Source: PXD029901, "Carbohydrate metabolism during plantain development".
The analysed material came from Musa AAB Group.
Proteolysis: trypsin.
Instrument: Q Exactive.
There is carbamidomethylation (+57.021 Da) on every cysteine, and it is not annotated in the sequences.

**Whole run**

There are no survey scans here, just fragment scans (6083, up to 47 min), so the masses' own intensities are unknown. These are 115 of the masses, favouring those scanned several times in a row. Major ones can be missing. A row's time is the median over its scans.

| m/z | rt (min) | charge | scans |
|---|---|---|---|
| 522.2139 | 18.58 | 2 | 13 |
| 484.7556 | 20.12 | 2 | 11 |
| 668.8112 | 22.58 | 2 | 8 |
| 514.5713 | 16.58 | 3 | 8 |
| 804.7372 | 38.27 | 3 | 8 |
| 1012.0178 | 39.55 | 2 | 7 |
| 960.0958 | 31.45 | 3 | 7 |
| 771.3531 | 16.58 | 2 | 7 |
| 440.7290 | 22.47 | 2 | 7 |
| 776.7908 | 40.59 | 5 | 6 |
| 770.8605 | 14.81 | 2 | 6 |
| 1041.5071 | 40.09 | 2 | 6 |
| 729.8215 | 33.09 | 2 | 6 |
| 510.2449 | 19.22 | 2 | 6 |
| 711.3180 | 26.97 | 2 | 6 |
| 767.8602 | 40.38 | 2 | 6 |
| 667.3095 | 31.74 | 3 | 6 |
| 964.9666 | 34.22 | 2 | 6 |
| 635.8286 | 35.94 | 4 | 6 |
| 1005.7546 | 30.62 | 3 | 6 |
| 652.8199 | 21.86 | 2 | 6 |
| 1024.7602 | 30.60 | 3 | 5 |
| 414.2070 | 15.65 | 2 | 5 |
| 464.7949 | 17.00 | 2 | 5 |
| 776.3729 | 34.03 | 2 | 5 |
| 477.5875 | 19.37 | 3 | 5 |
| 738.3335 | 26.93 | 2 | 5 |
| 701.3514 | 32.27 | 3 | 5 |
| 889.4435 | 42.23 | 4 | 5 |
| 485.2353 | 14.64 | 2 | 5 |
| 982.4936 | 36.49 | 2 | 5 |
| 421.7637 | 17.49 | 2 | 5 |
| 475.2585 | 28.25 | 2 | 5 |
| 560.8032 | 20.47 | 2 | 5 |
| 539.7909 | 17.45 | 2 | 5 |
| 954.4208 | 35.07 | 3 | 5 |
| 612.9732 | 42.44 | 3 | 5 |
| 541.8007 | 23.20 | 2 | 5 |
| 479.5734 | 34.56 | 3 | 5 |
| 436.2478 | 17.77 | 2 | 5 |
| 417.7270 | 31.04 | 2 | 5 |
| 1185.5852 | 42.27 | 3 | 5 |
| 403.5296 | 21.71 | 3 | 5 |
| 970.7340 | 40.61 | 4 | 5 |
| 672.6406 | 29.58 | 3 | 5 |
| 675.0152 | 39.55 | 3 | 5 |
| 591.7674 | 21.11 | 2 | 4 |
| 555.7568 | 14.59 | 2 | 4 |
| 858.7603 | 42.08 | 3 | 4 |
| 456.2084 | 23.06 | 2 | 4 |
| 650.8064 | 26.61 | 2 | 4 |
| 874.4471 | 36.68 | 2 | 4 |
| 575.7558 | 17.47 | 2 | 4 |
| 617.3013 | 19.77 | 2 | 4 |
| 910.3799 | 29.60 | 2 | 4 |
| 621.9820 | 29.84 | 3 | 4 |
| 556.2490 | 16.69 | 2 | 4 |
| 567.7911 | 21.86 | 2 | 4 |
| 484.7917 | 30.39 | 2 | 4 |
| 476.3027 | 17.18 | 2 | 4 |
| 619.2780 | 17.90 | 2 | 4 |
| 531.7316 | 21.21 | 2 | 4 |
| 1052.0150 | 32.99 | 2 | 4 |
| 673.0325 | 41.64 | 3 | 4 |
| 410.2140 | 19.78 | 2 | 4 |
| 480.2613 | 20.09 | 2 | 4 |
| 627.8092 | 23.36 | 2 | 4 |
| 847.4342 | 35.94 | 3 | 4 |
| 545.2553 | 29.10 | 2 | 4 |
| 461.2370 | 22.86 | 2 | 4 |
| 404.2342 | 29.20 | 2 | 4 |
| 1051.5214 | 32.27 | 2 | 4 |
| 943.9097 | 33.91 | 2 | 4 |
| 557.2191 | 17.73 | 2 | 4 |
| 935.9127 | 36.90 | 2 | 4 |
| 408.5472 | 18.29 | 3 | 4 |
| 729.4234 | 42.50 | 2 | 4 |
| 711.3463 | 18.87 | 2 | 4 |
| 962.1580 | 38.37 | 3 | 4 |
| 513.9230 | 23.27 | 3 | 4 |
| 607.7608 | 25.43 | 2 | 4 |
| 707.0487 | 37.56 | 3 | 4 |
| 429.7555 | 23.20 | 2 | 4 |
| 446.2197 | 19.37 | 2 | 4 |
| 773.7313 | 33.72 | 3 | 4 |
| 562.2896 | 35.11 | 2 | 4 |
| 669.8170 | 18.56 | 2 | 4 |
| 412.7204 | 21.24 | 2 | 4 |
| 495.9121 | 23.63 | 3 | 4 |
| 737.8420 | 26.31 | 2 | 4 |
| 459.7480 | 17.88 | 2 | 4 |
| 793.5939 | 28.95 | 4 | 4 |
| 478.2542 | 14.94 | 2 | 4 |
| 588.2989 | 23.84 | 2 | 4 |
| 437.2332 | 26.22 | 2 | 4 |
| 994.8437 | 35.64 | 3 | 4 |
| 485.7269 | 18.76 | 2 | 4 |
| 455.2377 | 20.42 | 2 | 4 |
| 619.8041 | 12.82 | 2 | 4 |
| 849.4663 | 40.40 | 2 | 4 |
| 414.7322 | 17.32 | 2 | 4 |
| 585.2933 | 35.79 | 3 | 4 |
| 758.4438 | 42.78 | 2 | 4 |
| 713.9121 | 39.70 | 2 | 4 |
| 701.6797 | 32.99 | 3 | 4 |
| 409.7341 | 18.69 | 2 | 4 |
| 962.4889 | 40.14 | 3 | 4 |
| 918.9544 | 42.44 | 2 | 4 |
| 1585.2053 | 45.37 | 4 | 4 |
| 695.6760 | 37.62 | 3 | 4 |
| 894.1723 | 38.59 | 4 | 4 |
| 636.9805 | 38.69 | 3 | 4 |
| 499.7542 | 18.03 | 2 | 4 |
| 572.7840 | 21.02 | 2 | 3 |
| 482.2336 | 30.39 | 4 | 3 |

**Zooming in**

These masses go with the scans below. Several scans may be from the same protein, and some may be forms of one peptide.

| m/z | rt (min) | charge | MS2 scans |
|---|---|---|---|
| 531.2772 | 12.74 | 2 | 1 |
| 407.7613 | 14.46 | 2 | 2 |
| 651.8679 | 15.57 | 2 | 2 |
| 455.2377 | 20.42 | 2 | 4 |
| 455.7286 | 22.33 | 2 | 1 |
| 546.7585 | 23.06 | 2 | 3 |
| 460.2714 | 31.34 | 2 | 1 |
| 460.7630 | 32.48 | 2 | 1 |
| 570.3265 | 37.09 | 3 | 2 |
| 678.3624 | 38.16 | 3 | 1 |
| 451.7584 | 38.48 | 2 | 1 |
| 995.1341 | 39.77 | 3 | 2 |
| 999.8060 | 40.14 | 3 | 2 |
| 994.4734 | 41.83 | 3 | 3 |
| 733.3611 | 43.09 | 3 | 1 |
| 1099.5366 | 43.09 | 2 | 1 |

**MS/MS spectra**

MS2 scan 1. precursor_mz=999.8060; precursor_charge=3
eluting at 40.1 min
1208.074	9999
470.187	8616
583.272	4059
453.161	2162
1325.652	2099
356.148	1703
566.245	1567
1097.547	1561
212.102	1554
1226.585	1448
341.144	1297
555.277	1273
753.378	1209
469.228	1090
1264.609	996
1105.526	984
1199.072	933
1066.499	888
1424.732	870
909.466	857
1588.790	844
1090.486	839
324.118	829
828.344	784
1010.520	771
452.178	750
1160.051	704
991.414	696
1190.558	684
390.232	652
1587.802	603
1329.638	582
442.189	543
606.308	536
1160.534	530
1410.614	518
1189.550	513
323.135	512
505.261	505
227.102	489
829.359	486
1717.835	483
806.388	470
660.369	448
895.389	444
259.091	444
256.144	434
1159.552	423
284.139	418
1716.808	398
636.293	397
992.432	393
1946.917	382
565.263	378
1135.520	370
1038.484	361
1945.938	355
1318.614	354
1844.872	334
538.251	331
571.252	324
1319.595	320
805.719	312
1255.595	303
First choice: NPEEIPWGETGAEYVVESTGVFTDKDK
Certainty: near certain
Protein: a variant or close relative of Glyceraldehyde-3-phosphate dehydrogenase (GSMUA_07530.1, A0A804L8X5, Musa acuminata)
Annotated peaks: y3 = 390.232, y4 = 505.261, y5 = 606.308, y6 = 753.378, y8 = 909.466, y9 = 1010.520, y10 = 1097.547, y11 = 1226.585, y12 = 1325.652, y13 = 1424.732, y14 = 1587.802, y15 = 1716.808, y17 = 1844.872, y18 = 1945.938, y20++ = 1066.499, y21++ = 1159.552, y22++ = 1208.074, y23++ = 1264.609, b2 = 212.102, b3 = 341.144, b4 = 470.187, b5 = 583.272, b13 = 1410.614, y22-H2O++ = 1199.072, y23-H2O++ = 1255.595, b3-H2O = 323.135, b3-NH3 = 324.118, b4-H2O = 452.178, b4-NH3 = 453.161, b5-H2O = 565.263, b5-NH3 = 566.245, b10-H2O = 1135.520, a5 = 555.277, int PE = 227.102, int PW-CO = 256.144, int EE = 259.091, int PW = 284.139, int PEE = 356.148, int PEEI = 469.228, int PWGET = 571.252, y21++ M+1 = 1160.051

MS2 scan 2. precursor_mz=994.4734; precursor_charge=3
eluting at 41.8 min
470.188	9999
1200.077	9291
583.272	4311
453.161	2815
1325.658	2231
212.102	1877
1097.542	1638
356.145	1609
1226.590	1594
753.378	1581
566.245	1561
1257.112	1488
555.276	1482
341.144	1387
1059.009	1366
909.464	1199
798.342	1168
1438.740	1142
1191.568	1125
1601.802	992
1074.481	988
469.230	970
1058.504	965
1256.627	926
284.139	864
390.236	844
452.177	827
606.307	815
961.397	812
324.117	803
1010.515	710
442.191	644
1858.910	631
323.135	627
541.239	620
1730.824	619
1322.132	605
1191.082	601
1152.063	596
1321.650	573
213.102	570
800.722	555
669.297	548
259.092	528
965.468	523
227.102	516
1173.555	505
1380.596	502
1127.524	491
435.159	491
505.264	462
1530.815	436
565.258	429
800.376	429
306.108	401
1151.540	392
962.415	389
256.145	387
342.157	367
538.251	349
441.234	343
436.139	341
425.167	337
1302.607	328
First choice: NPEEIPWGEAGAEYIVESTGVFTDKDK
Certainty: near certain
Protein: a variant or close relative of Glyceraldehyde-3-phosphate dehydrogenase (GSMUA_07530.1, A0A804L8X5, Musa acuminata)
Annotated peaks: y3 = 390.236, y4 = 505.264, y5 = 606.307, y6 = 753.378, y8 = 909.464, y9 = 1010.515, y10 = 1097.542, y11 = 1226.590, y12 = 1325.658, y13 = 1438.740, y14 = 1601.802, y15 = 1730.824, y17 = 1858.910, y18++ = 965.468, y20++ = 1058.504, y21++ = 1151.540, y22++ = 1200.077, y23++ = 1256.627, b2 = 212.102, b3 = 341.144, b4 = 470.188, b5 = 583.272, b13 = 1380.596, y22-H2O++ = 1191.082, y22-NH3++ = 1191.568, b3-H2O = 323.135, b3-NH3 = 324.117, b4-H2O = 452.177, b4-NH3 = 453.161, b5-H2O = 565.258, b5-NH3 = 566.245, a4 = 442.191, a5 = 555.276, int PE = 227.102, int PW-CO = 256.145, int EE = 259.092, int PW = 284.139, int PEE = 356.145, int PEEI = 469.230, int PWGEA = 541.239, y20++ M+1 = 1059.009

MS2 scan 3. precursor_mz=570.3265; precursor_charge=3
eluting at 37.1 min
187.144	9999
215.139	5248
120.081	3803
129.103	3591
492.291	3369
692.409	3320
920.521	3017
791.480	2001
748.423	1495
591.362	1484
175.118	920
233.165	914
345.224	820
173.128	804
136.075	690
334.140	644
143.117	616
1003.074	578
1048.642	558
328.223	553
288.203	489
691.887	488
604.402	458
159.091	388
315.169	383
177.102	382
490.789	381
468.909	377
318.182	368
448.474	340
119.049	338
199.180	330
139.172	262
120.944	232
First choice: TLLFGEKEVTVFGIR
Certainty: toss-up
Not ruled out: TLLFGEKEVTVFGLR, toss-up
Mass alone cannot separate the I and L versions.
Protein: Glyceraldehyde-3-phosphate dehydrogenase (GSMUA_07530.1, A0A804L8X5, Musa acuminata)
Annotated peaks for the leading candidate: y1 = 175.118, y2 = 288.203, y3 = 345.224, y4 = 492.291, y5 = 591.362, y6 = 692.409, y7 = 791.480, y8 = 920.521, b2 = 215.139, b3 = 328.223, a2 = 187.144, int LFG = 318.182, int FGE = 334.140, imm(F) = 120.081

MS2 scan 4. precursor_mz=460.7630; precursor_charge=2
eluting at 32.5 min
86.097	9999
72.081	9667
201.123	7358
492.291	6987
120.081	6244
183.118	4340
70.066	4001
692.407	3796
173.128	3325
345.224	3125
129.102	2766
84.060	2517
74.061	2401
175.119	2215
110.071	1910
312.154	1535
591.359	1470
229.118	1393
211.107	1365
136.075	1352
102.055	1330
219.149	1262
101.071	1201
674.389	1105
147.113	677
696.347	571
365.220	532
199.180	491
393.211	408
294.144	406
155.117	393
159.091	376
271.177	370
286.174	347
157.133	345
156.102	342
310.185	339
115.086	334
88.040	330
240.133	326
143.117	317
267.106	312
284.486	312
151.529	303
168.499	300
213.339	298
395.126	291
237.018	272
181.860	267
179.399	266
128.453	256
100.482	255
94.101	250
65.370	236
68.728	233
First choice: EVTVFGIR
Certainty: toss-up
Not ruled out: EVTVFGLR, toss-up
Mass alone cannot separate the I and L versions.
Protein: Glyceraldehyde-3-phosphate dehydrogenase (GSMUA_07530.1, A0A804L8X5, Musa acuminata)
Annotated peaks for the leading candidate: y1 = 175.119, y3 = 345.224, y4 = 492.291, y5 = 591.359, y6 = 692.407, b2 = 229.118, y2-NH3 = 271.177, b2-H2O = 211.107, b3-H2O = 312.154, a1 = 102.055, a2 = 201.123, imm(V) = 72.081, imm(T) = 74.061, imm(L/I) = 86.097, imm(F) = 120.081

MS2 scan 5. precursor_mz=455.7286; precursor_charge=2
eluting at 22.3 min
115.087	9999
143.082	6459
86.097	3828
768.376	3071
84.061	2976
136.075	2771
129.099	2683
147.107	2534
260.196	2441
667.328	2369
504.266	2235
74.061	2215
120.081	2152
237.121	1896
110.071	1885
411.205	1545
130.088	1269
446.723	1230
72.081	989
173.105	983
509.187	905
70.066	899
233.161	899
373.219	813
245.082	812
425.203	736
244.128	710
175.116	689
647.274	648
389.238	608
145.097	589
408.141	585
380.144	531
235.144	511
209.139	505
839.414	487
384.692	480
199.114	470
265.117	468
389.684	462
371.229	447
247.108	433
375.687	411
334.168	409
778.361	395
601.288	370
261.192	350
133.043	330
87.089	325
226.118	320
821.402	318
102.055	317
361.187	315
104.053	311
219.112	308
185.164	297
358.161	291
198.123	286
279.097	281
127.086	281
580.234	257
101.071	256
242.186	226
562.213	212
First choice: AATYDEIK
Certainty: near certain
Protein: Glyceraldehyde-3-phosphate dehydrogenase (GSMUA_07530.1, A0A804L8X5, Musa acuminata)
Annotated peaks: y2 = 260.196, y3 = 389.238, y4 = 504.266, y5 = 667.328, y5++ = 334.168, y6 = 768.376, y6++ = 384.692, y7 = 839.414, b2 = 143.082, b3 = 244.128, y1-NH3 = 130.088, y2-H2O = 242.186, y3-H2O = 371.229, y6-H2O++ = 375.687, y7-H2O = 821.402, y7-H2O++ = 411.205, b3-H2O = 226.118, a2 = 115.087, precursor-H2O++ = 446.723, int TY-CO = 237.121, int TY-H2O = 247.108, int TY = 265.117, int YD = 279.097, int DEI = 358.161, int TYD = 380.144, int YDE = 408.141, int TYDE = 509.187, imm(T) = 74.061, imm(L/I) = 86.097, imm(E) = 102.055, imm(Y) = 136.075

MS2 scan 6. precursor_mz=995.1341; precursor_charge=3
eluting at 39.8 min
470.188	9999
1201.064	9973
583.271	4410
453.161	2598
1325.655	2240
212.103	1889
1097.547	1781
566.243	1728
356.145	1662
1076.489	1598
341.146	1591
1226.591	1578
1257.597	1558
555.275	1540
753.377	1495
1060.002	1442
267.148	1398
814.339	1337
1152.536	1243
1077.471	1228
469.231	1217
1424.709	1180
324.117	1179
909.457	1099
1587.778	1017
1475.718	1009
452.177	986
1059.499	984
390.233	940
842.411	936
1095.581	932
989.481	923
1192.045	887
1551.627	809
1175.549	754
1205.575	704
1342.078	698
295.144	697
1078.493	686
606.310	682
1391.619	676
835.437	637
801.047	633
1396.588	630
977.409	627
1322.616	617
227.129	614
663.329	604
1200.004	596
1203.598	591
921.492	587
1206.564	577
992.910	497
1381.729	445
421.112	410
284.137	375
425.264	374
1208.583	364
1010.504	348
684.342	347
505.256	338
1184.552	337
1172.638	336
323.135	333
First choice: NPEEIPWGESGAEYVVESTGVFTDKDK
Certainty: near certain
Protein: Glyceraldehyde-3-phosphate dehydrogenase (GSMUA_07530.1, A0A804L8X5, Musa acuminata)
Annotated peaks: y3 = 390.233, y4 = 505.256, y5 = 606.310, y6 = 753.377, y8 = 909.457, y9 = 1010.504, y10 = 1097.547, y11 = 1226.591, y12 = 1325.655, y12++ = 663.329, y13 = 1424.709, y14 = 1587.778, y20++ = 1059.499, y21++ = 1152.536, y22++ = 1201.064, y23++ = 1257.597, b2 = 212.103, b3 = 341.146, b4 = 470.188, b5 = 583.271, b13 = 1396.588, y5-NH3++ = 295.144, y11-H2O = 1208.583, y22-H2O++ = 1192.045, b3-H2O = 323.135, b3-NH3 = 324.117, b4-H2O = 452.177, b4-NH3 = 453.161, b5-NH3 = 566.243, a5 = 555.275, int PW = 284.137, int PEE = 356.145, int PEEI = 469.231, y20++ M+1 = 1060.002

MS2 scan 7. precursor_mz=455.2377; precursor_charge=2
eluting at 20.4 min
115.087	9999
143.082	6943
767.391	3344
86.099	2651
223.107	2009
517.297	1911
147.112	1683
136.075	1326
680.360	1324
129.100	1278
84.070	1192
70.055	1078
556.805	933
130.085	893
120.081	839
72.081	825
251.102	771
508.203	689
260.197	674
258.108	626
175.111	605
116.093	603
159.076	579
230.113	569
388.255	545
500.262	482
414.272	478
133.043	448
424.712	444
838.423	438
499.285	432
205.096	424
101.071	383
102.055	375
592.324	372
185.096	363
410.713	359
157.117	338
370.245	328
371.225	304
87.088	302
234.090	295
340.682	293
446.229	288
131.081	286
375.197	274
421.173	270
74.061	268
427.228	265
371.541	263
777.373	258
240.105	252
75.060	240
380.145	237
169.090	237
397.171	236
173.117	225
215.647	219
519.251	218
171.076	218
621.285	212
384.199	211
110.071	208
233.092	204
First choice: AASYEQIK
Certainty: near certain
Protein: a variant or close relative of Glyceraldehyde-3-phosphate dehydrogenase (GSMUA_07530.1, A0A804L8X5, Musa acuminata)
Annotated peaks: y1 = 147.112, y2 = 260.197, y3 = 388.255, y4 = 517.297, y5 = 680.360, y5++ = 340.682, y6 = 767.391, y6++ = 384.199, y7 = 838.423, b2 = 143.082, b3 = 230.113, y1-NH3 = 130.085, y3-H2O = 370.245, y3-NH3 = 371.225, y4-H2O = 499.285, y6-H2O++ = 375.197, y7-H2O++ = 410.713, a2 = 115.087, precursor-H2O++ = 446.229, int AS-CO = 131.081, int AS = 159.076, int SY-CO = 223.107, int SY-H2O = 233.092, int SY = 251.102, int EQ = 258.108, int SYE = 380.145, int YEQ = 421.173, int SYEQ = 508.203, imm(Q) = 101.071, imm(E) = 102.055, imm(Y) = 136.075

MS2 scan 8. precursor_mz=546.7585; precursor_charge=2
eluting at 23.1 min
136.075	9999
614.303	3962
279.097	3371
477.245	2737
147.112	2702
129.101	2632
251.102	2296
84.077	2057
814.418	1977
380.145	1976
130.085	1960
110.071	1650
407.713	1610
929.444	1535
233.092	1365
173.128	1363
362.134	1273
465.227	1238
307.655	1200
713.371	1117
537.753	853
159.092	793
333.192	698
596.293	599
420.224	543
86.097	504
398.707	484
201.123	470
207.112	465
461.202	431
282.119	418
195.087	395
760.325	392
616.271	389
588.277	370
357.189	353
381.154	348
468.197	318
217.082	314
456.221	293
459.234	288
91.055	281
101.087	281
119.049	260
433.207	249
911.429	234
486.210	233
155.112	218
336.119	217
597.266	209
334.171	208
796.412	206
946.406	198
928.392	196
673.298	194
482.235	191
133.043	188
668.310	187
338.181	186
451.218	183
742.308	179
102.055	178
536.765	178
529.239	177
First choice: YDTVHGSWK
Certainty: near certain
Protein: Glyceraldehyde-3-phosphate dehydrogenase (GSMUA_07530.1, A0A804L8X5, Musa acuminata)
Annotated peaks: y1 = 147.112, y2 = 333.192, y3 = 420.224, y4 = 477.245, y5 = 614.303, y5++ = 307.655, y6 = 713.371, y6++ = 357.189, y7 = 814.418, y7++ = 407.713, y8 = 929.444, y8++ = 465.227, b2 = 279.097, b3 = 380.145, b5 = 616.271, b6 = 673.298, b7 = 760.325, b8 = 946.406, y1-H2O = 129.101, y1-NH3 = 130.085, y4-H2O = 459.234, y5-H2O = 596.293, y7-H2O = 796.412, y7-H2O++ = 398.707, y8-H2O = 911.429, y8-H2O++ = 456.221, b3-H2O = 362.134, b4-H2O = 461.202, b7-H2O = 742.308, b8-H2O = 928.392, a2 = 251.102, a5 = 588.277, precursor-H2O++ = 537.753, int TV-CO = 173.128, int HG = 195.087, int TV = 201.123, int DT = 217.082, int HGS = 282.119, int TVH = 338.181, int HGSW = 468.197, imm(H) = 110.071, imm(Y) = 136.075, imm(W) = 159.092

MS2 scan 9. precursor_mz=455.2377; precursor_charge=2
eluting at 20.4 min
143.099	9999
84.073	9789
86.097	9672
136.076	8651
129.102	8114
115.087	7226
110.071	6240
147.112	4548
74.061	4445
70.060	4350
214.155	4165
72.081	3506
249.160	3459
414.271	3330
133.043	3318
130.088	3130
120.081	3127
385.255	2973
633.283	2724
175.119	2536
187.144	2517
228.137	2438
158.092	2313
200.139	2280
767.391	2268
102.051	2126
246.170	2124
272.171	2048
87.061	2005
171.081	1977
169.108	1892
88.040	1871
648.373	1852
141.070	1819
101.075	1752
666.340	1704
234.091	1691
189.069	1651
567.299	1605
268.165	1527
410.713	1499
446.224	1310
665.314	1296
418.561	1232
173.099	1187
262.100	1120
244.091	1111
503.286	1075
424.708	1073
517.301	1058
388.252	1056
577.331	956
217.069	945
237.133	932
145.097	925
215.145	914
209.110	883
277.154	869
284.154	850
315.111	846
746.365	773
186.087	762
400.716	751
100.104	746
First choice: AATYDQIK
Certainty: likely
Protein: a variant or close relative of Glyceraldehyde-3-phosphate dehydrogenase (GSMUA_07530.1, A0A804L8X5, Musa acuminata), if the peptide is right
Annotated peaks: y1 = 147.112, y3 = 388.252, y4 = 503.286, y5 = 666.340, y6 = 767.391, y1-H2O = 129.102, y1-NH3 = 130.088, y7-H2O++ = 410.713, a2 = 115.087, precursor-H2O++ = 446.224, imm(T) = 74.061, imm(L/I) = 86.097, imm(D) = 88.040, imm(Y) = 136.076

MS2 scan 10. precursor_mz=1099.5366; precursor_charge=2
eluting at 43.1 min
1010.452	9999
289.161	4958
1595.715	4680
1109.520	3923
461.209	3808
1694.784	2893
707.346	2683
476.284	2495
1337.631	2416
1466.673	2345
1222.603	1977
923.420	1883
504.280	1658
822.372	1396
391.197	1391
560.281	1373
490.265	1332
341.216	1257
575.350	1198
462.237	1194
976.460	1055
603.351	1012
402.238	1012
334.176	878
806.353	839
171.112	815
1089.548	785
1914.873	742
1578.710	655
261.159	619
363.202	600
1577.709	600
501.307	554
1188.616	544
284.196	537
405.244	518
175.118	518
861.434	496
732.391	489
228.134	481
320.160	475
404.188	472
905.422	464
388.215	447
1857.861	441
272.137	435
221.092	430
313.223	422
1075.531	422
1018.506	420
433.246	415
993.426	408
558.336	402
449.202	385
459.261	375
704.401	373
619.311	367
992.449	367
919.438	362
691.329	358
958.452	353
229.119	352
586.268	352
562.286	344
First choice: GILGYVEEDLVSTDFVGDNR
Certainty: near certain
Protein: a variant or close relative of Glyceraldehyde-3-phosphate dehydrogenase (GSMUA_07530.1, A0A804L8X5, Musa acuminata)
Annotated peaks: y1 = 175.118, y2 = 289.161, y3 = 404.188, y4 = 461.209, y5 = 560.281, y6 = 707.346, y7 = 822.372, y8 = 923.420, y9 = 1010.452, y10 = 1109.520, y11 = 1222.603, y12 = 1337.631, y13 = 1466.673, y14 = 1595.715, y15 = 1694.784, y16 = 1857.861, y17 = 1914.873, b2 = 171.112, b3 = 284.196, b4 = 341.216, b5 = 504.280, b6 = 603.351, b7 = 732.391, b8 = 861.434, b9 = 976.460, b10 = 1089.548, b11 = 1188.616, y2-NH3 = 272.137, y9-H2O = 992.449, y9-NH3 = 993.426, y14-H2O = 1577.709, b9-H2O = 958.452, a4 = 313.223, a5 = 476.284, a6 = 575.350, a7 = 704.401, int GY = 221.092, int VE = 229.119, int GYV = 320.160, int LGY = 334.176, int LGYV = 433.246, int GYVE = 449.202, y14-H2O M+1 = 1578.710

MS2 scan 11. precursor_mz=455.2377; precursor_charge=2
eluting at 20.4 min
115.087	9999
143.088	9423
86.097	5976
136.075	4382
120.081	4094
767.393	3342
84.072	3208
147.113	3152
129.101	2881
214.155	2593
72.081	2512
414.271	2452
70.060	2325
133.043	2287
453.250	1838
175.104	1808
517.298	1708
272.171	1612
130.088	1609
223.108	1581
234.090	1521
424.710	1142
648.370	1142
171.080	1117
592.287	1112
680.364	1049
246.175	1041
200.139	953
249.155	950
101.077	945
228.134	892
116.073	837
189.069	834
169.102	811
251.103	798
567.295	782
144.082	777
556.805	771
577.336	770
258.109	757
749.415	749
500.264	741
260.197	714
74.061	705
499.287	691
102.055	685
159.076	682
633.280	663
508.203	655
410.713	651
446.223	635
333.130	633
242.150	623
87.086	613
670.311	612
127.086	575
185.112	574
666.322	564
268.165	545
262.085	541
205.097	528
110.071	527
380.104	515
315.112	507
Same precursor as scan 7 and at about the same time. Shared peaks include scan 7's y1, y2, y4, y5 and y6.
First choice: AASYEQIK
Certainty: near certain
Protein: a variant or close relative of Glyceraldehyde-3-phosphate dehydrogenase (GSMUA_07530.1, A0A804L8X5, Musa acuminata)
Annotated peaks: y1 = 147.113, y2 = 260.197, y4 = 517.298, y5 = 680.364, y6 = 767.393, y1-H2O = 129.101, y1-NH3 = 130.088, y4-H2O = 499.287, y7-H2O++ = 410.713, a2 = 115.087, int SYEQ = 508.203, imm(L/I) = 86.097, imm(E) = 102.055, imm(Y) = 136.075

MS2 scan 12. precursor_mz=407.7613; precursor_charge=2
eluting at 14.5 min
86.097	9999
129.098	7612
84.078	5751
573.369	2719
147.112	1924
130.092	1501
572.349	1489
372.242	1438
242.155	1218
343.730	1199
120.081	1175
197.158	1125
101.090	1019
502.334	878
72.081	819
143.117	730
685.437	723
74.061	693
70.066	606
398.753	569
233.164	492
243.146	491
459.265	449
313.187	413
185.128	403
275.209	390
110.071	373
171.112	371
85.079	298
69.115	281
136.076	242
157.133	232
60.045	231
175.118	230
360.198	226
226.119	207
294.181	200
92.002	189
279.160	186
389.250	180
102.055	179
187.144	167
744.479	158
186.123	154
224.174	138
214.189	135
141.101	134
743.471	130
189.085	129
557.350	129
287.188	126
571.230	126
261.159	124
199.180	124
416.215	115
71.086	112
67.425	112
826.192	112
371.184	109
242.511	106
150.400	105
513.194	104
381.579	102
First choice: AGIALNKK
Certainty: near certain
Protein: a variant or close relative of Glyceraldehyde-3-phosphate dehydrogenase (GSMUA_07530.1, A0A804L8X5, Musa acuminata)
Annotated peaks: y1 = 147.112, y2 = 275.209, y3 = 389.250, y4 = 502.334, y5 = 573.369, y5++ = 287.188, y6++ = 343.730, y7 = 743.471, y7++ = 372.242, b4 = 313.187, precursor-H2O++ = 398.753, imm(L/I) = 86.097

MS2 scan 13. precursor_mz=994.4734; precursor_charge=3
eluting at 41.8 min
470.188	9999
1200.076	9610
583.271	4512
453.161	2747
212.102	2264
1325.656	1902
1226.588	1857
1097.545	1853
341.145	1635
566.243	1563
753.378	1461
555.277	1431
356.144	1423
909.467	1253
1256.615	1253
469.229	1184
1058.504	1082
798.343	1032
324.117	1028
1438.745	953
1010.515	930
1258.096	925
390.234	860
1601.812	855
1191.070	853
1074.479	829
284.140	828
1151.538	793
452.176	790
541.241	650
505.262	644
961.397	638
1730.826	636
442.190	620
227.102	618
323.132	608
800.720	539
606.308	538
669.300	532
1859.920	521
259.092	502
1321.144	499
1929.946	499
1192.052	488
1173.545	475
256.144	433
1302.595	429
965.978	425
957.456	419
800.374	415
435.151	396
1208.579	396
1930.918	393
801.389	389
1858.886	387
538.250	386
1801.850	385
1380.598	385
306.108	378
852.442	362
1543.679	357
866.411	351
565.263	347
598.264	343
The same precursor as scan 2 and at about the same time. Recurring here: scan 2's y13, y14, y15, y17, y20++, y21++, y22++ and y23++.
First choice: NPEEIPWGEAGAEYIVESTGVFTDKDK
Certainty: near certain
Protein: a variant or close relative of Glyceraldehyde-3-phosphate dehydrogenase (GSMUA_07530.1, A0A804L8X5, Musa acuminata)
Annotated peaks: y3 = 390.234, y4 = 505.262, y5 = 606.308, y6 = 753.378, y7 = 852.442, y8 = 909.467, y9 = 1010.515, y10 = 1097.545, y11 = 1226.588, y12 = 1325.656, y13 = 1438.745, y14 = 1601.812, y15 = 1730.826, y17 = 1858.886, y18 = 1929.946, y20++ = 1058.504, y21++ = 1151.538, y22++ = 1200.076, y23++ = 1256.615, y24++ = 1321.144, b2 = 212.102, b3 = 341.145, b4 = 470.188, b5 = 583.271, b7 = 866.411, b13 = 1380.598, b14 = 1543.679, y11-H2O = 1208.579, y22-H2O++ = 1191.070, b3-H2O = 323.132, b3-NH3 = 324.117, b4-H2O = 452.176, b4-NH3 = 453.161, b5-H2O = 565.263, b5-NH3 = 566.243, a4 = 442.190, a5 = 555.277, int PE = 227.102, int PW-CO = 256.144, int EE = 259.092, int PW = 284.140, int PEE = 356.144, int PEEI = 469.229, int PWGEA = 541.241, int PWGEAG = 598.264

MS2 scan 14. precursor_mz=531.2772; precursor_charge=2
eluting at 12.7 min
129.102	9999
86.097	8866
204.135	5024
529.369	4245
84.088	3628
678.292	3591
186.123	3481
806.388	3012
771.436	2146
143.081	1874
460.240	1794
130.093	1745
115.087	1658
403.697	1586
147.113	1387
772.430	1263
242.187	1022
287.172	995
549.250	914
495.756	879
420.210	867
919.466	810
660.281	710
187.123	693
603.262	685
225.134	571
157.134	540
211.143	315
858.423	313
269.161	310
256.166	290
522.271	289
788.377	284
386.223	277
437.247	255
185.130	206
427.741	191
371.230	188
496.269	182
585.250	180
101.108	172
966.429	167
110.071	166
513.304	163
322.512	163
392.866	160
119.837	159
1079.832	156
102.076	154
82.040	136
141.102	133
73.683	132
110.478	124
First choice: AAIKEESEGK
Certainty: near certain
Protein: Glyceraldehyde-3-phosphate dehydrogenase (GSMUA_07530.1, A0A804L8X5, Musa acuminata)
Annotated peaks: y1 = 147.113, y2 = 204.135, y4 = 420.210, y5 = 549.250, y6 = 678.292, y7 = 806.388, y7++ = 403.697, y8 = 919.466, y8++ = 460.240, y9++ = 495.756, b2 = 143.081, b3 = 256.166, b5 = 513.304, b8 = 858.423, y1-H2O = 129.102, y2-H2O = 186.123, y6-H2O = 660.281, y7-H2O = 788.377, b5-NH3 = 496.269, a2 = 115.087, precursor-H2O++ = 522.271, int AI-CO = 157.134, int AI = 185.130, int IK = 242.187, int IKE = 371.230, imm(L/I) = 86.097, imm(K) = 101.108

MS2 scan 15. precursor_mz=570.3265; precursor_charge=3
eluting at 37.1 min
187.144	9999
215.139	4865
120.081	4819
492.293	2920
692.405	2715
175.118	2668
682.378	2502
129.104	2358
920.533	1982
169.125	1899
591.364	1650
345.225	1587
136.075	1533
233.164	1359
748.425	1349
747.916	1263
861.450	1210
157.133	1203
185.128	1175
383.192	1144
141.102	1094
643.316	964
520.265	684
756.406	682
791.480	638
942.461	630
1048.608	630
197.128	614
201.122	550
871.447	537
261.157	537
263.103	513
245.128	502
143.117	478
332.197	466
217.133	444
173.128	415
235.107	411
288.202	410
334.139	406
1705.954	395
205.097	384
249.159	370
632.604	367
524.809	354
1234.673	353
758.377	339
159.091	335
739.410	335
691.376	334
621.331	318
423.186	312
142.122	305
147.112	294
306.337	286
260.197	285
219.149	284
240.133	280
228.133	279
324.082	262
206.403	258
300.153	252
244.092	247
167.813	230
First choice: TLLFGEKEVTVFGIR
Certainty: toss-up
Not ruled out: TLLFGEKEVTVFGLR, toss-up
Mass alone cannot separate the I and L versions.
Protein: Glyceraldehyde-3-phosphate dehydrogenase (GSMUA_07530.1, A0A804L8X5, Musa acuminata)
Annotated peaks for the leading candidate: y1 = 175.118, y2 = 288.202, y3 = 345.225, y4 = 492.293, y5 = 591.364, y6 = 692.405, y7 = 791.480, y8 = 920.533, y9 = 1048.608, y9++ = 524.809, y11 = 1234.673, y12++ = 691.376, y13++ = 747.916, b2 = 215.139, y12-H2O++ = 682.378, y13-NH3++ = 739.410, b2-H2O = 197.128, a2 = 187.144, int VT-CO = 173.128, int VT = 201.122, int FG = 205.097, int LF-CO = 233.164, int LF = 261.157, int FGE = 334.139, imm(F) = 120.081, y13++ M+1 = 748.425

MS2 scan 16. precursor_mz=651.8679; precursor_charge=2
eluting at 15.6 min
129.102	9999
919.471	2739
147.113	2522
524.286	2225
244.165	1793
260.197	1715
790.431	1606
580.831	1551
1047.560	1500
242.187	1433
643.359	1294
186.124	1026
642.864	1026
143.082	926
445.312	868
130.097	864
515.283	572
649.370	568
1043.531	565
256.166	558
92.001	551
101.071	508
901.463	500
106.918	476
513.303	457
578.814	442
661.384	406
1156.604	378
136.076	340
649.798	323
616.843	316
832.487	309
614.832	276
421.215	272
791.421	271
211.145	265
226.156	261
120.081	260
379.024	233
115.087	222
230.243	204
Against scan 14, this peptide measures about 241.18 Da heavier. Recurring here: scan 14's b2, b3, b5 and y1. Moved by the same mass: scan 14's y2 to 445.312 (y4 here), y4 to 661.384 (y6 here), y5 to 790.431 (y7 here), y6 to 919.471 (y8 here), y7 to 1047.560 (y9 here).
First choice: AAIKEESEGKLK
Certainty: near certain
Protein: Glyceraldehyde-3-phosphate dehydrogenase (GSMUA_07530.1, A0A804L8X5, Musa acuminata)
Annotated peaks: y1 = 147.113, y2 = 260.197, y4 = 445.312, y6 = 661.384, y7 = 790.431, y8 = 919.471, y9 = 1047.560, y9++ = 524.286, y10++ = 580.831, b2 = 143.082, b3 = 256.166, b5 = 513.303, b10 = 1043.531, b11 = 1156.604, b11++ = 578.814, y1-H2O = 129.102, y2-H2O = 242.187, y8-H2O = 901.463, y9-H2O++ = 515.283, a2 = 115.087, precursor-H2O++ = 642.864, precursor-NH3++ = 643.359, int GK = 186.124

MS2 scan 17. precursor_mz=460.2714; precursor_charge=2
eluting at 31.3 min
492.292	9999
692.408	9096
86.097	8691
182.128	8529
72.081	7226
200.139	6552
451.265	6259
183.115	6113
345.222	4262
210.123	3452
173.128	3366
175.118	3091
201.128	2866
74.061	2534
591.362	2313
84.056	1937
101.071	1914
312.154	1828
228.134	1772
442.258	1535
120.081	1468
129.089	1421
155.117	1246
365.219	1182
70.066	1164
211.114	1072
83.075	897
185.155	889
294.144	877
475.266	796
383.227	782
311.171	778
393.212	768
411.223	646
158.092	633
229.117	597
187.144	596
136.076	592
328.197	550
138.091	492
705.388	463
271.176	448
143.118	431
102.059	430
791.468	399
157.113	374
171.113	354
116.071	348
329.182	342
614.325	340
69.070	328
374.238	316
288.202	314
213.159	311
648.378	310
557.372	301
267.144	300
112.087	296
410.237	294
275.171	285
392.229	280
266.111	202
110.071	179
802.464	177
First choice: QVTVFGIR
Certainty: near certain
Protein: a variant or close relative of Glyceraldehyde-3-phosphate dehydrogenase (GSMUA_07530.1, A0A804L8X5, Musa acuminata)
Annotated peaks: y1 = 175.118, y2 = 288.202, y3 = 345.222, y4 = 492.292, y5 = 591.362, y6 = 692.408, y7 = 791.468, b2 = 228.134, b3 = 329.182, y1-NH3 = 158.092, y2-NH3 = 271.176, y3-NH3 = 328.197, y4-NH3 = 475.266, b2-H2O = 210.123, b3-H2O = 311.171, b3-NH3 = 312.154, b4-H2O = 410.237, b4-NH3 = 411.223, b6-H2O = 614.325, a1 = 101.071, a2 = 200.139, precursor-H2O++ = 451.265, int GI-CO = 143.118, int GI = 171.113, imm(V) = 72.081, imm(T) = 74.061, imm(L/I) = 86.097, imm(R-NH3) = 112.087, imm(F) = 120.081

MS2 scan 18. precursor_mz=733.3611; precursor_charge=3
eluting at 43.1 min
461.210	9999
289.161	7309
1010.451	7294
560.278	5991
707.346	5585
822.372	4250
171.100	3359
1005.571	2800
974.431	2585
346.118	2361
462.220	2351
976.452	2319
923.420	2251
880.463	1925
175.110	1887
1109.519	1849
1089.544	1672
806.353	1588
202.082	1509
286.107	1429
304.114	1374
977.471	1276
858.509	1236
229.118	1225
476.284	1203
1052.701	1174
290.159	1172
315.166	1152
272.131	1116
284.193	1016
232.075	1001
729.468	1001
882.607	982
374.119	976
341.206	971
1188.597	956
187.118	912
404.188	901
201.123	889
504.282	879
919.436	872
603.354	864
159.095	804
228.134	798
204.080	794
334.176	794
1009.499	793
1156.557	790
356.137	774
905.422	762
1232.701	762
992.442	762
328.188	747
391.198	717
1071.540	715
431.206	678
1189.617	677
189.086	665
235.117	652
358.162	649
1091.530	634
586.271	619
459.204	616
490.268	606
Same neutral mass as scan 10, at another charge and at about the same time. Recurring here: that scan's y3, y4, y5, y6, y7, y8, y9 and y10.
First choice: GILGYVEEDLVSTDFVGDNR
Certainty: near certain
Protein: a variant or close relative of Glyceraldehyde-3-phosphate dehydrogenase (GSMUA_07530.1, A0A804L8X5, Musa acuminata)
Annotated peaks: y2 = 289.161, y3 = 404.188, y4 = 461.210, y5 = 560.278, y6 = 707.346, y7 = 822.372, y8 = 923.420, y9 = 1010.451, y10 = 1109.519, b3 = 284.193, b5 = 504.282, b6 = 603.354, b9 = 976.452, b10 = 1089.544, y2-NH3 = 272.131, y9-H2O = 992.442, b10-H2O = 1071.540, a5 = 476.284, int ST = 189.086, int VE-CO = 201.123, int VE = 229.118, int STD = 304.114, int DLV = 328.188, int LGY = 334.176, int VEE = 358.162, int EED = 374.119

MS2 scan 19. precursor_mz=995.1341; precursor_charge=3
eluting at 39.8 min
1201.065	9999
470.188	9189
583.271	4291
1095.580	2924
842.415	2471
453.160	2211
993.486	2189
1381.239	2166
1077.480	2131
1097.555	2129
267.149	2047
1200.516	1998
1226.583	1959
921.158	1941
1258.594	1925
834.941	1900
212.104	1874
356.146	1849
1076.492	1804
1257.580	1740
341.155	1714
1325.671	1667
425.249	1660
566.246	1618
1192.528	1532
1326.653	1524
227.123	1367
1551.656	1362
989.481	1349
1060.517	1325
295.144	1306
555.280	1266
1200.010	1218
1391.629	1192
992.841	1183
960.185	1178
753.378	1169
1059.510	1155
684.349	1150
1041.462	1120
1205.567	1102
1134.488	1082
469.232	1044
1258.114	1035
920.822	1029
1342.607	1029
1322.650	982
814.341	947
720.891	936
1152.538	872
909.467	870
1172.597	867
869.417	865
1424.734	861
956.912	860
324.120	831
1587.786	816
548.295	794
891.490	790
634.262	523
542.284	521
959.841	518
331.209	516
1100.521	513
The same precursor as scan 6 and at about the same time. The peaks in common include that scan's y10, y11, y12, y13, y14, y20++, y21++ and y22++.
First choice: NPEEIPWGESGAEYVVESTGVFTDKDK
Certainty: very likely
Protein: Glyceraldehyde-3-phosphate dehydrogenase (GSMUA_07530.1, A0A804L8X5, Musa acuminata)
Annotated peaks: y6 = 753.378, y8 = 909.467, y10 = 1097.555, y11 = 1226.583, y12 = 1325.671, y13 = 1424.734, y14 = 1587.786, y20++ = 1059.510, y21++ = 1152.538, y22++ = 1201.065, b2 = 212.104, b4 = 470.188, b5 = 583.271, y5-NH3++ = 295.144, y9-NH3 = 993.486, y22-NH3++ = 1192.528, b3-NH3 = 324.120, b4-NH3 = 453.160, b5-NH3 = 566.246, a5 = 555.280, int PEE = 356.146, int PEEI = 469.232

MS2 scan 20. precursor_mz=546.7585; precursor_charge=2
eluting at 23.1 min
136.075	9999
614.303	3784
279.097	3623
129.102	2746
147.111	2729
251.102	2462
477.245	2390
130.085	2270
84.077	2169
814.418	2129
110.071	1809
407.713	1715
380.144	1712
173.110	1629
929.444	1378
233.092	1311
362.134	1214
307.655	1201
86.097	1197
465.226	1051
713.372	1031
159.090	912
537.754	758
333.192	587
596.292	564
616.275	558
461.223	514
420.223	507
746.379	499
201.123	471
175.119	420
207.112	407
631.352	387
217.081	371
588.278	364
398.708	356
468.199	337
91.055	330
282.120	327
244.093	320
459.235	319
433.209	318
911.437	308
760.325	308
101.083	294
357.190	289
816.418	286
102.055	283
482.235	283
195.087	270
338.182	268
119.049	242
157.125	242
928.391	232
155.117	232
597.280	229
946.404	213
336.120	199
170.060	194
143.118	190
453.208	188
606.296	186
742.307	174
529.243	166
The same precursor as scan 8 and at about the same time. Recurring here: that scan's y5, y5++, y6, y6++, y7, y7++, y8 and y8++.
First choice: YDTVHGSWK
Certainty: near certain
Protein: Glyceraldehyde-3-phosphate dehydrogenase (GSMUA_07530.1, A0A804L8X5, Musa acuminata)
Annotated peaks: y1 = 147.111, y2 = 333.192, y3 = 420.223, y4 = 477.245, y5 = 614.303, y5++ = 307.655, y6 = 713.372, y6++ = 357.190, y7 = 814.418, y7++ = 407.713, y8 = 929.444, y8++ = 465.226, b2 = 279.097, b3 = 380.144, b5 = 616.275, b7 = 760.325, b8 = 946.404, y1-H2O = 129.102, y1-NH3 = 130.085, y4-H2O = 459.235, y5-H2O = 596.292, y5-NH3 = 597.280, y7-H2O++ = 398.708, y8-H2O = 911.437, b3-H2O = 362.134, b7-H2O = 742.307, b8-H2O = 928.391, a2 = 251.102, a5 = 588.278, precursor-H2O++ = 537.754, int HG = 195.087, int TV = 201.123, int DT = 217.081, int HGS = 282.120, int TVH = 338.182, int DTVH = 453.208, int HGSW = 468.199, imm(H) = 110.071, imm(Y) = 136.075, imm(W) = 159.090

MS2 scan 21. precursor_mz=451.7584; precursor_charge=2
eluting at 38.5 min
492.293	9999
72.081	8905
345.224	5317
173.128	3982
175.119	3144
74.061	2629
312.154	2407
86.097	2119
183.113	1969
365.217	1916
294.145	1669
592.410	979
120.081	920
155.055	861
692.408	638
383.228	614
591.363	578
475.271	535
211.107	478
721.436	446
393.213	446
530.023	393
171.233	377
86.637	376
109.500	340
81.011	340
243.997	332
Relative to scan 17, this peptide measures about 17.03 Da lighter. The peaks in common include scan 17's y1, y3, y4, y5 and y6. Shifted by that mass: that scan's b2 to 211.107, b3 to 312.154.
First choice: [Gln->pyro-Glu]-QVTVFGIR
Certainty: near certain
Protein: a variant or close relative of Glyceraldehyde-3-phosphate dehydrogenase (GSMUA_07530.1, A0A804L8X5, Musa acuminata)
Annotated peaks: y1 = 175.119, y3 = 345.224, y4 = 492.293, y5 = 591.363, y6 = 692.408, b2 = 211.107, b3 = 312.154, y4-NH3 = 475.271, b3-H2O = 294.145, b4-H2O = 393.213, a2 = 183.113, imm(V) = 72.081, imm(T) = 74.061, imm(L/I) = 86.097, imm(F) = 120.081

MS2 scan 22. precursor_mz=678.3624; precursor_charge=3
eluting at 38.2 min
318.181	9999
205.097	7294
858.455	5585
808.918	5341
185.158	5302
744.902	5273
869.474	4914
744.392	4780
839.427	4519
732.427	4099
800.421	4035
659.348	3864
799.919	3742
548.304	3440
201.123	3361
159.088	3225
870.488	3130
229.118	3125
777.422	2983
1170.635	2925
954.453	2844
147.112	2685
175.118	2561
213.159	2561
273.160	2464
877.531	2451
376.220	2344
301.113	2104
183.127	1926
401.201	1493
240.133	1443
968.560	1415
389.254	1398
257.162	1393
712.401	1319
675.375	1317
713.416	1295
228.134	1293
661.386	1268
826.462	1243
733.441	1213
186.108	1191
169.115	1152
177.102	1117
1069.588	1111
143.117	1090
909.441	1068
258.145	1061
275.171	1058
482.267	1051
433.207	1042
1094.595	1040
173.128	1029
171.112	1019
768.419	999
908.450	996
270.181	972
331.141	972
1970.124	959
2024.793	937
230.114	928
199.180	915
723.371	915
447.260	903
First choice: FGIVEGLM[Oxidation]TTVHAITATQK
Certainty: near certain
Protein: a variant or close relative of Glyceraldehyde-3-phosphate dehydrogenase (GSMUA_07530.1, A0A804L8X5, Musa acuminata)
Annotated peaks: y1 = 147.112, y2 = 275.171, y3 = 376.220, y4 = 447.260, y5 = 548.304, y6 = 661.386, y7 = 732.427, y8 = 869.474, y9 = 968.560, y10 = 1069.588, y11 = 1170.635, y12++ = 659.348, y14++ = 744.392, y15++ = 808.918, y16++ = 858.455, b2 = 205.097, b3 = 318.181, y2-H2O = 257.162, y2-NH3 = 258.145, y14-CH4SO++ = 712.401, y15-H2O++ = 799.919, y15-NH3++ = 800.421, a2 = 177.102, int GI-CO = 143.117, int GI = 171.112, int TV-CO = 173.128, int TV = 201.123, int IV = 213.159, int VE = 229.118, int TQ = 230.114, int GIV = 270.181

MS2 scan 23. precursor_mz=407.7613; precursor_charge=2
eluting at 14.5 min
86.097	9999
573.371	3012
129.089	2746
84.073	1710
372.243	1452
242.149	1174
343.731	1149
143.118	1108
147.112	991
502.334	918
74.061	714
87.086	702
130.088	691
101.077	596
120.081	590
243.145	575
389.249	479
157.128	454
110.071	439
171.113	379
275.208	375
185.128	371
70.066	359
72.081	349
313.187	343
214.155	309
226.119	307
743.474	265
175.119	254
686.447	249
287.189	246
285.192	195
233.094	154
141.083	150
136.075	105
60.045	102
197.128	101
Same precursor as scan 12 and at about the same time. Recurring here: scan 12's y2, y3, y4, y5, y5++, y6++, y7 and y7++.
First choice: AGIALNKK
Certainty: near certain
Protein: a variant or close relative of Glyceraldehyde-3-phosphate dehydrogenase (GSMUA_07530.1, A0A804L8X5, Musa acuminata)
Annotated peaks: y1 = 147.112, y2 = 275.208, y3 = 389.249, y4 = 502.334, y5 = 573.371, y5++ = 287.189, y6++ = 343.731, y7 = 743.474, y7++ = 372.243, b3 = 242.149, b4 = 313.187, y1-NH3 = 130.088, a3 = 214.155, a4 = 285.192, int GI-CO = 143.118, int GI = 171.113, int IA = 185.128, int NK = 243.145, imm(L/I) = 86.097

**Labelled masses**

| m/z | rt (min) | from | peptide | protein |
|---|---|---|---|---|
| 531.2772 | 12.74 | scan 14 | AAIKEESEGK | Glyceraldehyde-3-phosphate dehydrogenase (A0A804L8X5) |
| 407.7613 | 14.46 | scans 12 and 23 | AGIALNKK | a variant or close relative of Glyceraldehyde-3-phosphate dehydrogenase (A0A804L8X5) |
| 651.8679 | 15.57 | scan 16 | AAIKEESEGKLK | Glyceraldehyde-3-phosphate dehydrogenase (A0A804L8X5) |
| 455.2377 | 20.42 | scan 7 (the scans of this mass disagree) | AASYEQIK | a variant or close relative of Glyceraldehyde-3-phosphate dehydrogenase (A0A804L8X5) |
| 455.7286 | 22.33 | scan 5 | AATYDEIK | Glyceraldehyde-3-phosphate dehydrogenase (A0A804L8X5) |
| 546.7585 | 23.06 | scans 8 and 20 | YDTVHGSWK | Glyceraldehyde-3-phosphate dehydrogenase (A0A804L8X5) |
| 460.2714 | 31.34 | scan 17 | QVTVFGIR | a variant or close relative of Glyceraldehyde-3-phosphate dehydrogenase (A0A804L8X5) |
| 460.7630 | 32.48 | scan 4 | EVTVFGIR (I or L uncertain) | Glyceraldehyde-3-phosphate dehydrogenase (A0A804L8X5) |
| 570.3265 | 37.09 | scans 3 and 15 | TLLFGEKEVTVFGIR (I or L uncertain) | Glyceraldehyde-3-phosphate dehydrogenase (A0A804L8X5) |
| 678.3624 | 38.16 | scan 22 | FGIVEGLM[Oxidation]TTVHAITATQK | a variant or close relative of Glyceraldehyde-3-phosphate dehydrogenase (A0A804L8X5) |
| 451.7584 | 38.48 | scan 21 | [Gln->pyro-Glu]-QVTVFGIR | a variant or close relative of Glyceraldehyde-3-phosphate dehydrogenase (A0A804L8X5) |
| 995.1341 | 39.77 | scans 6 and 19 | NPEEIPWGESGAEYVVESTGVFTDKDK | Glyceraldehyde-3-phosphate dehydrogenase (A0A804L8X5) |
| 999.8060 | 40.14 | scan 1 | NPEEIPWGETGAEYVVESTGVFTDKDK | a variant or close relative of Glyceraldehyde-3-phosphate dehydrogenase (A0A804L8X5) |
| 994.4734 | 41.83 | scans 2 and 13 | NPEEIPWGEAGAEYIVESTGVFTDKDK | a variant or close relative of Glyceraldehyde-3-phosphate dehydrogenase (A0A804L8X5) |
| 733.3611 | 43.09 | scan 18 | GILGYVEEDLVSTDFVGDNR | a variant or close relative of Glyceraldehyde-3-phosphate dehydrogenase (A0A804L8X5) |
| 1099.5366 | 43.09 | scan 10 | GILGYVEEDLVSTDFVGDNR | a variant or close relative of Glyceraldehyde-3-phosphate dehydrogenase (A0A804L8X5) |

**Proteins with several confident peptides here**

- Scans 1, 2, 3, 4, 5, 6, 7, 8, 10, 11, 12, 13, 14, 15, 16, 17, 18, 19, 20, 21, 22 and 23: 14 peptides of Glyceraldehyde-3-phosphate dehydrogenase (GSMUA_07530.1, A0A804L8X5, Musa acuminata) or of its close relatives. Scan 9 may belong here too.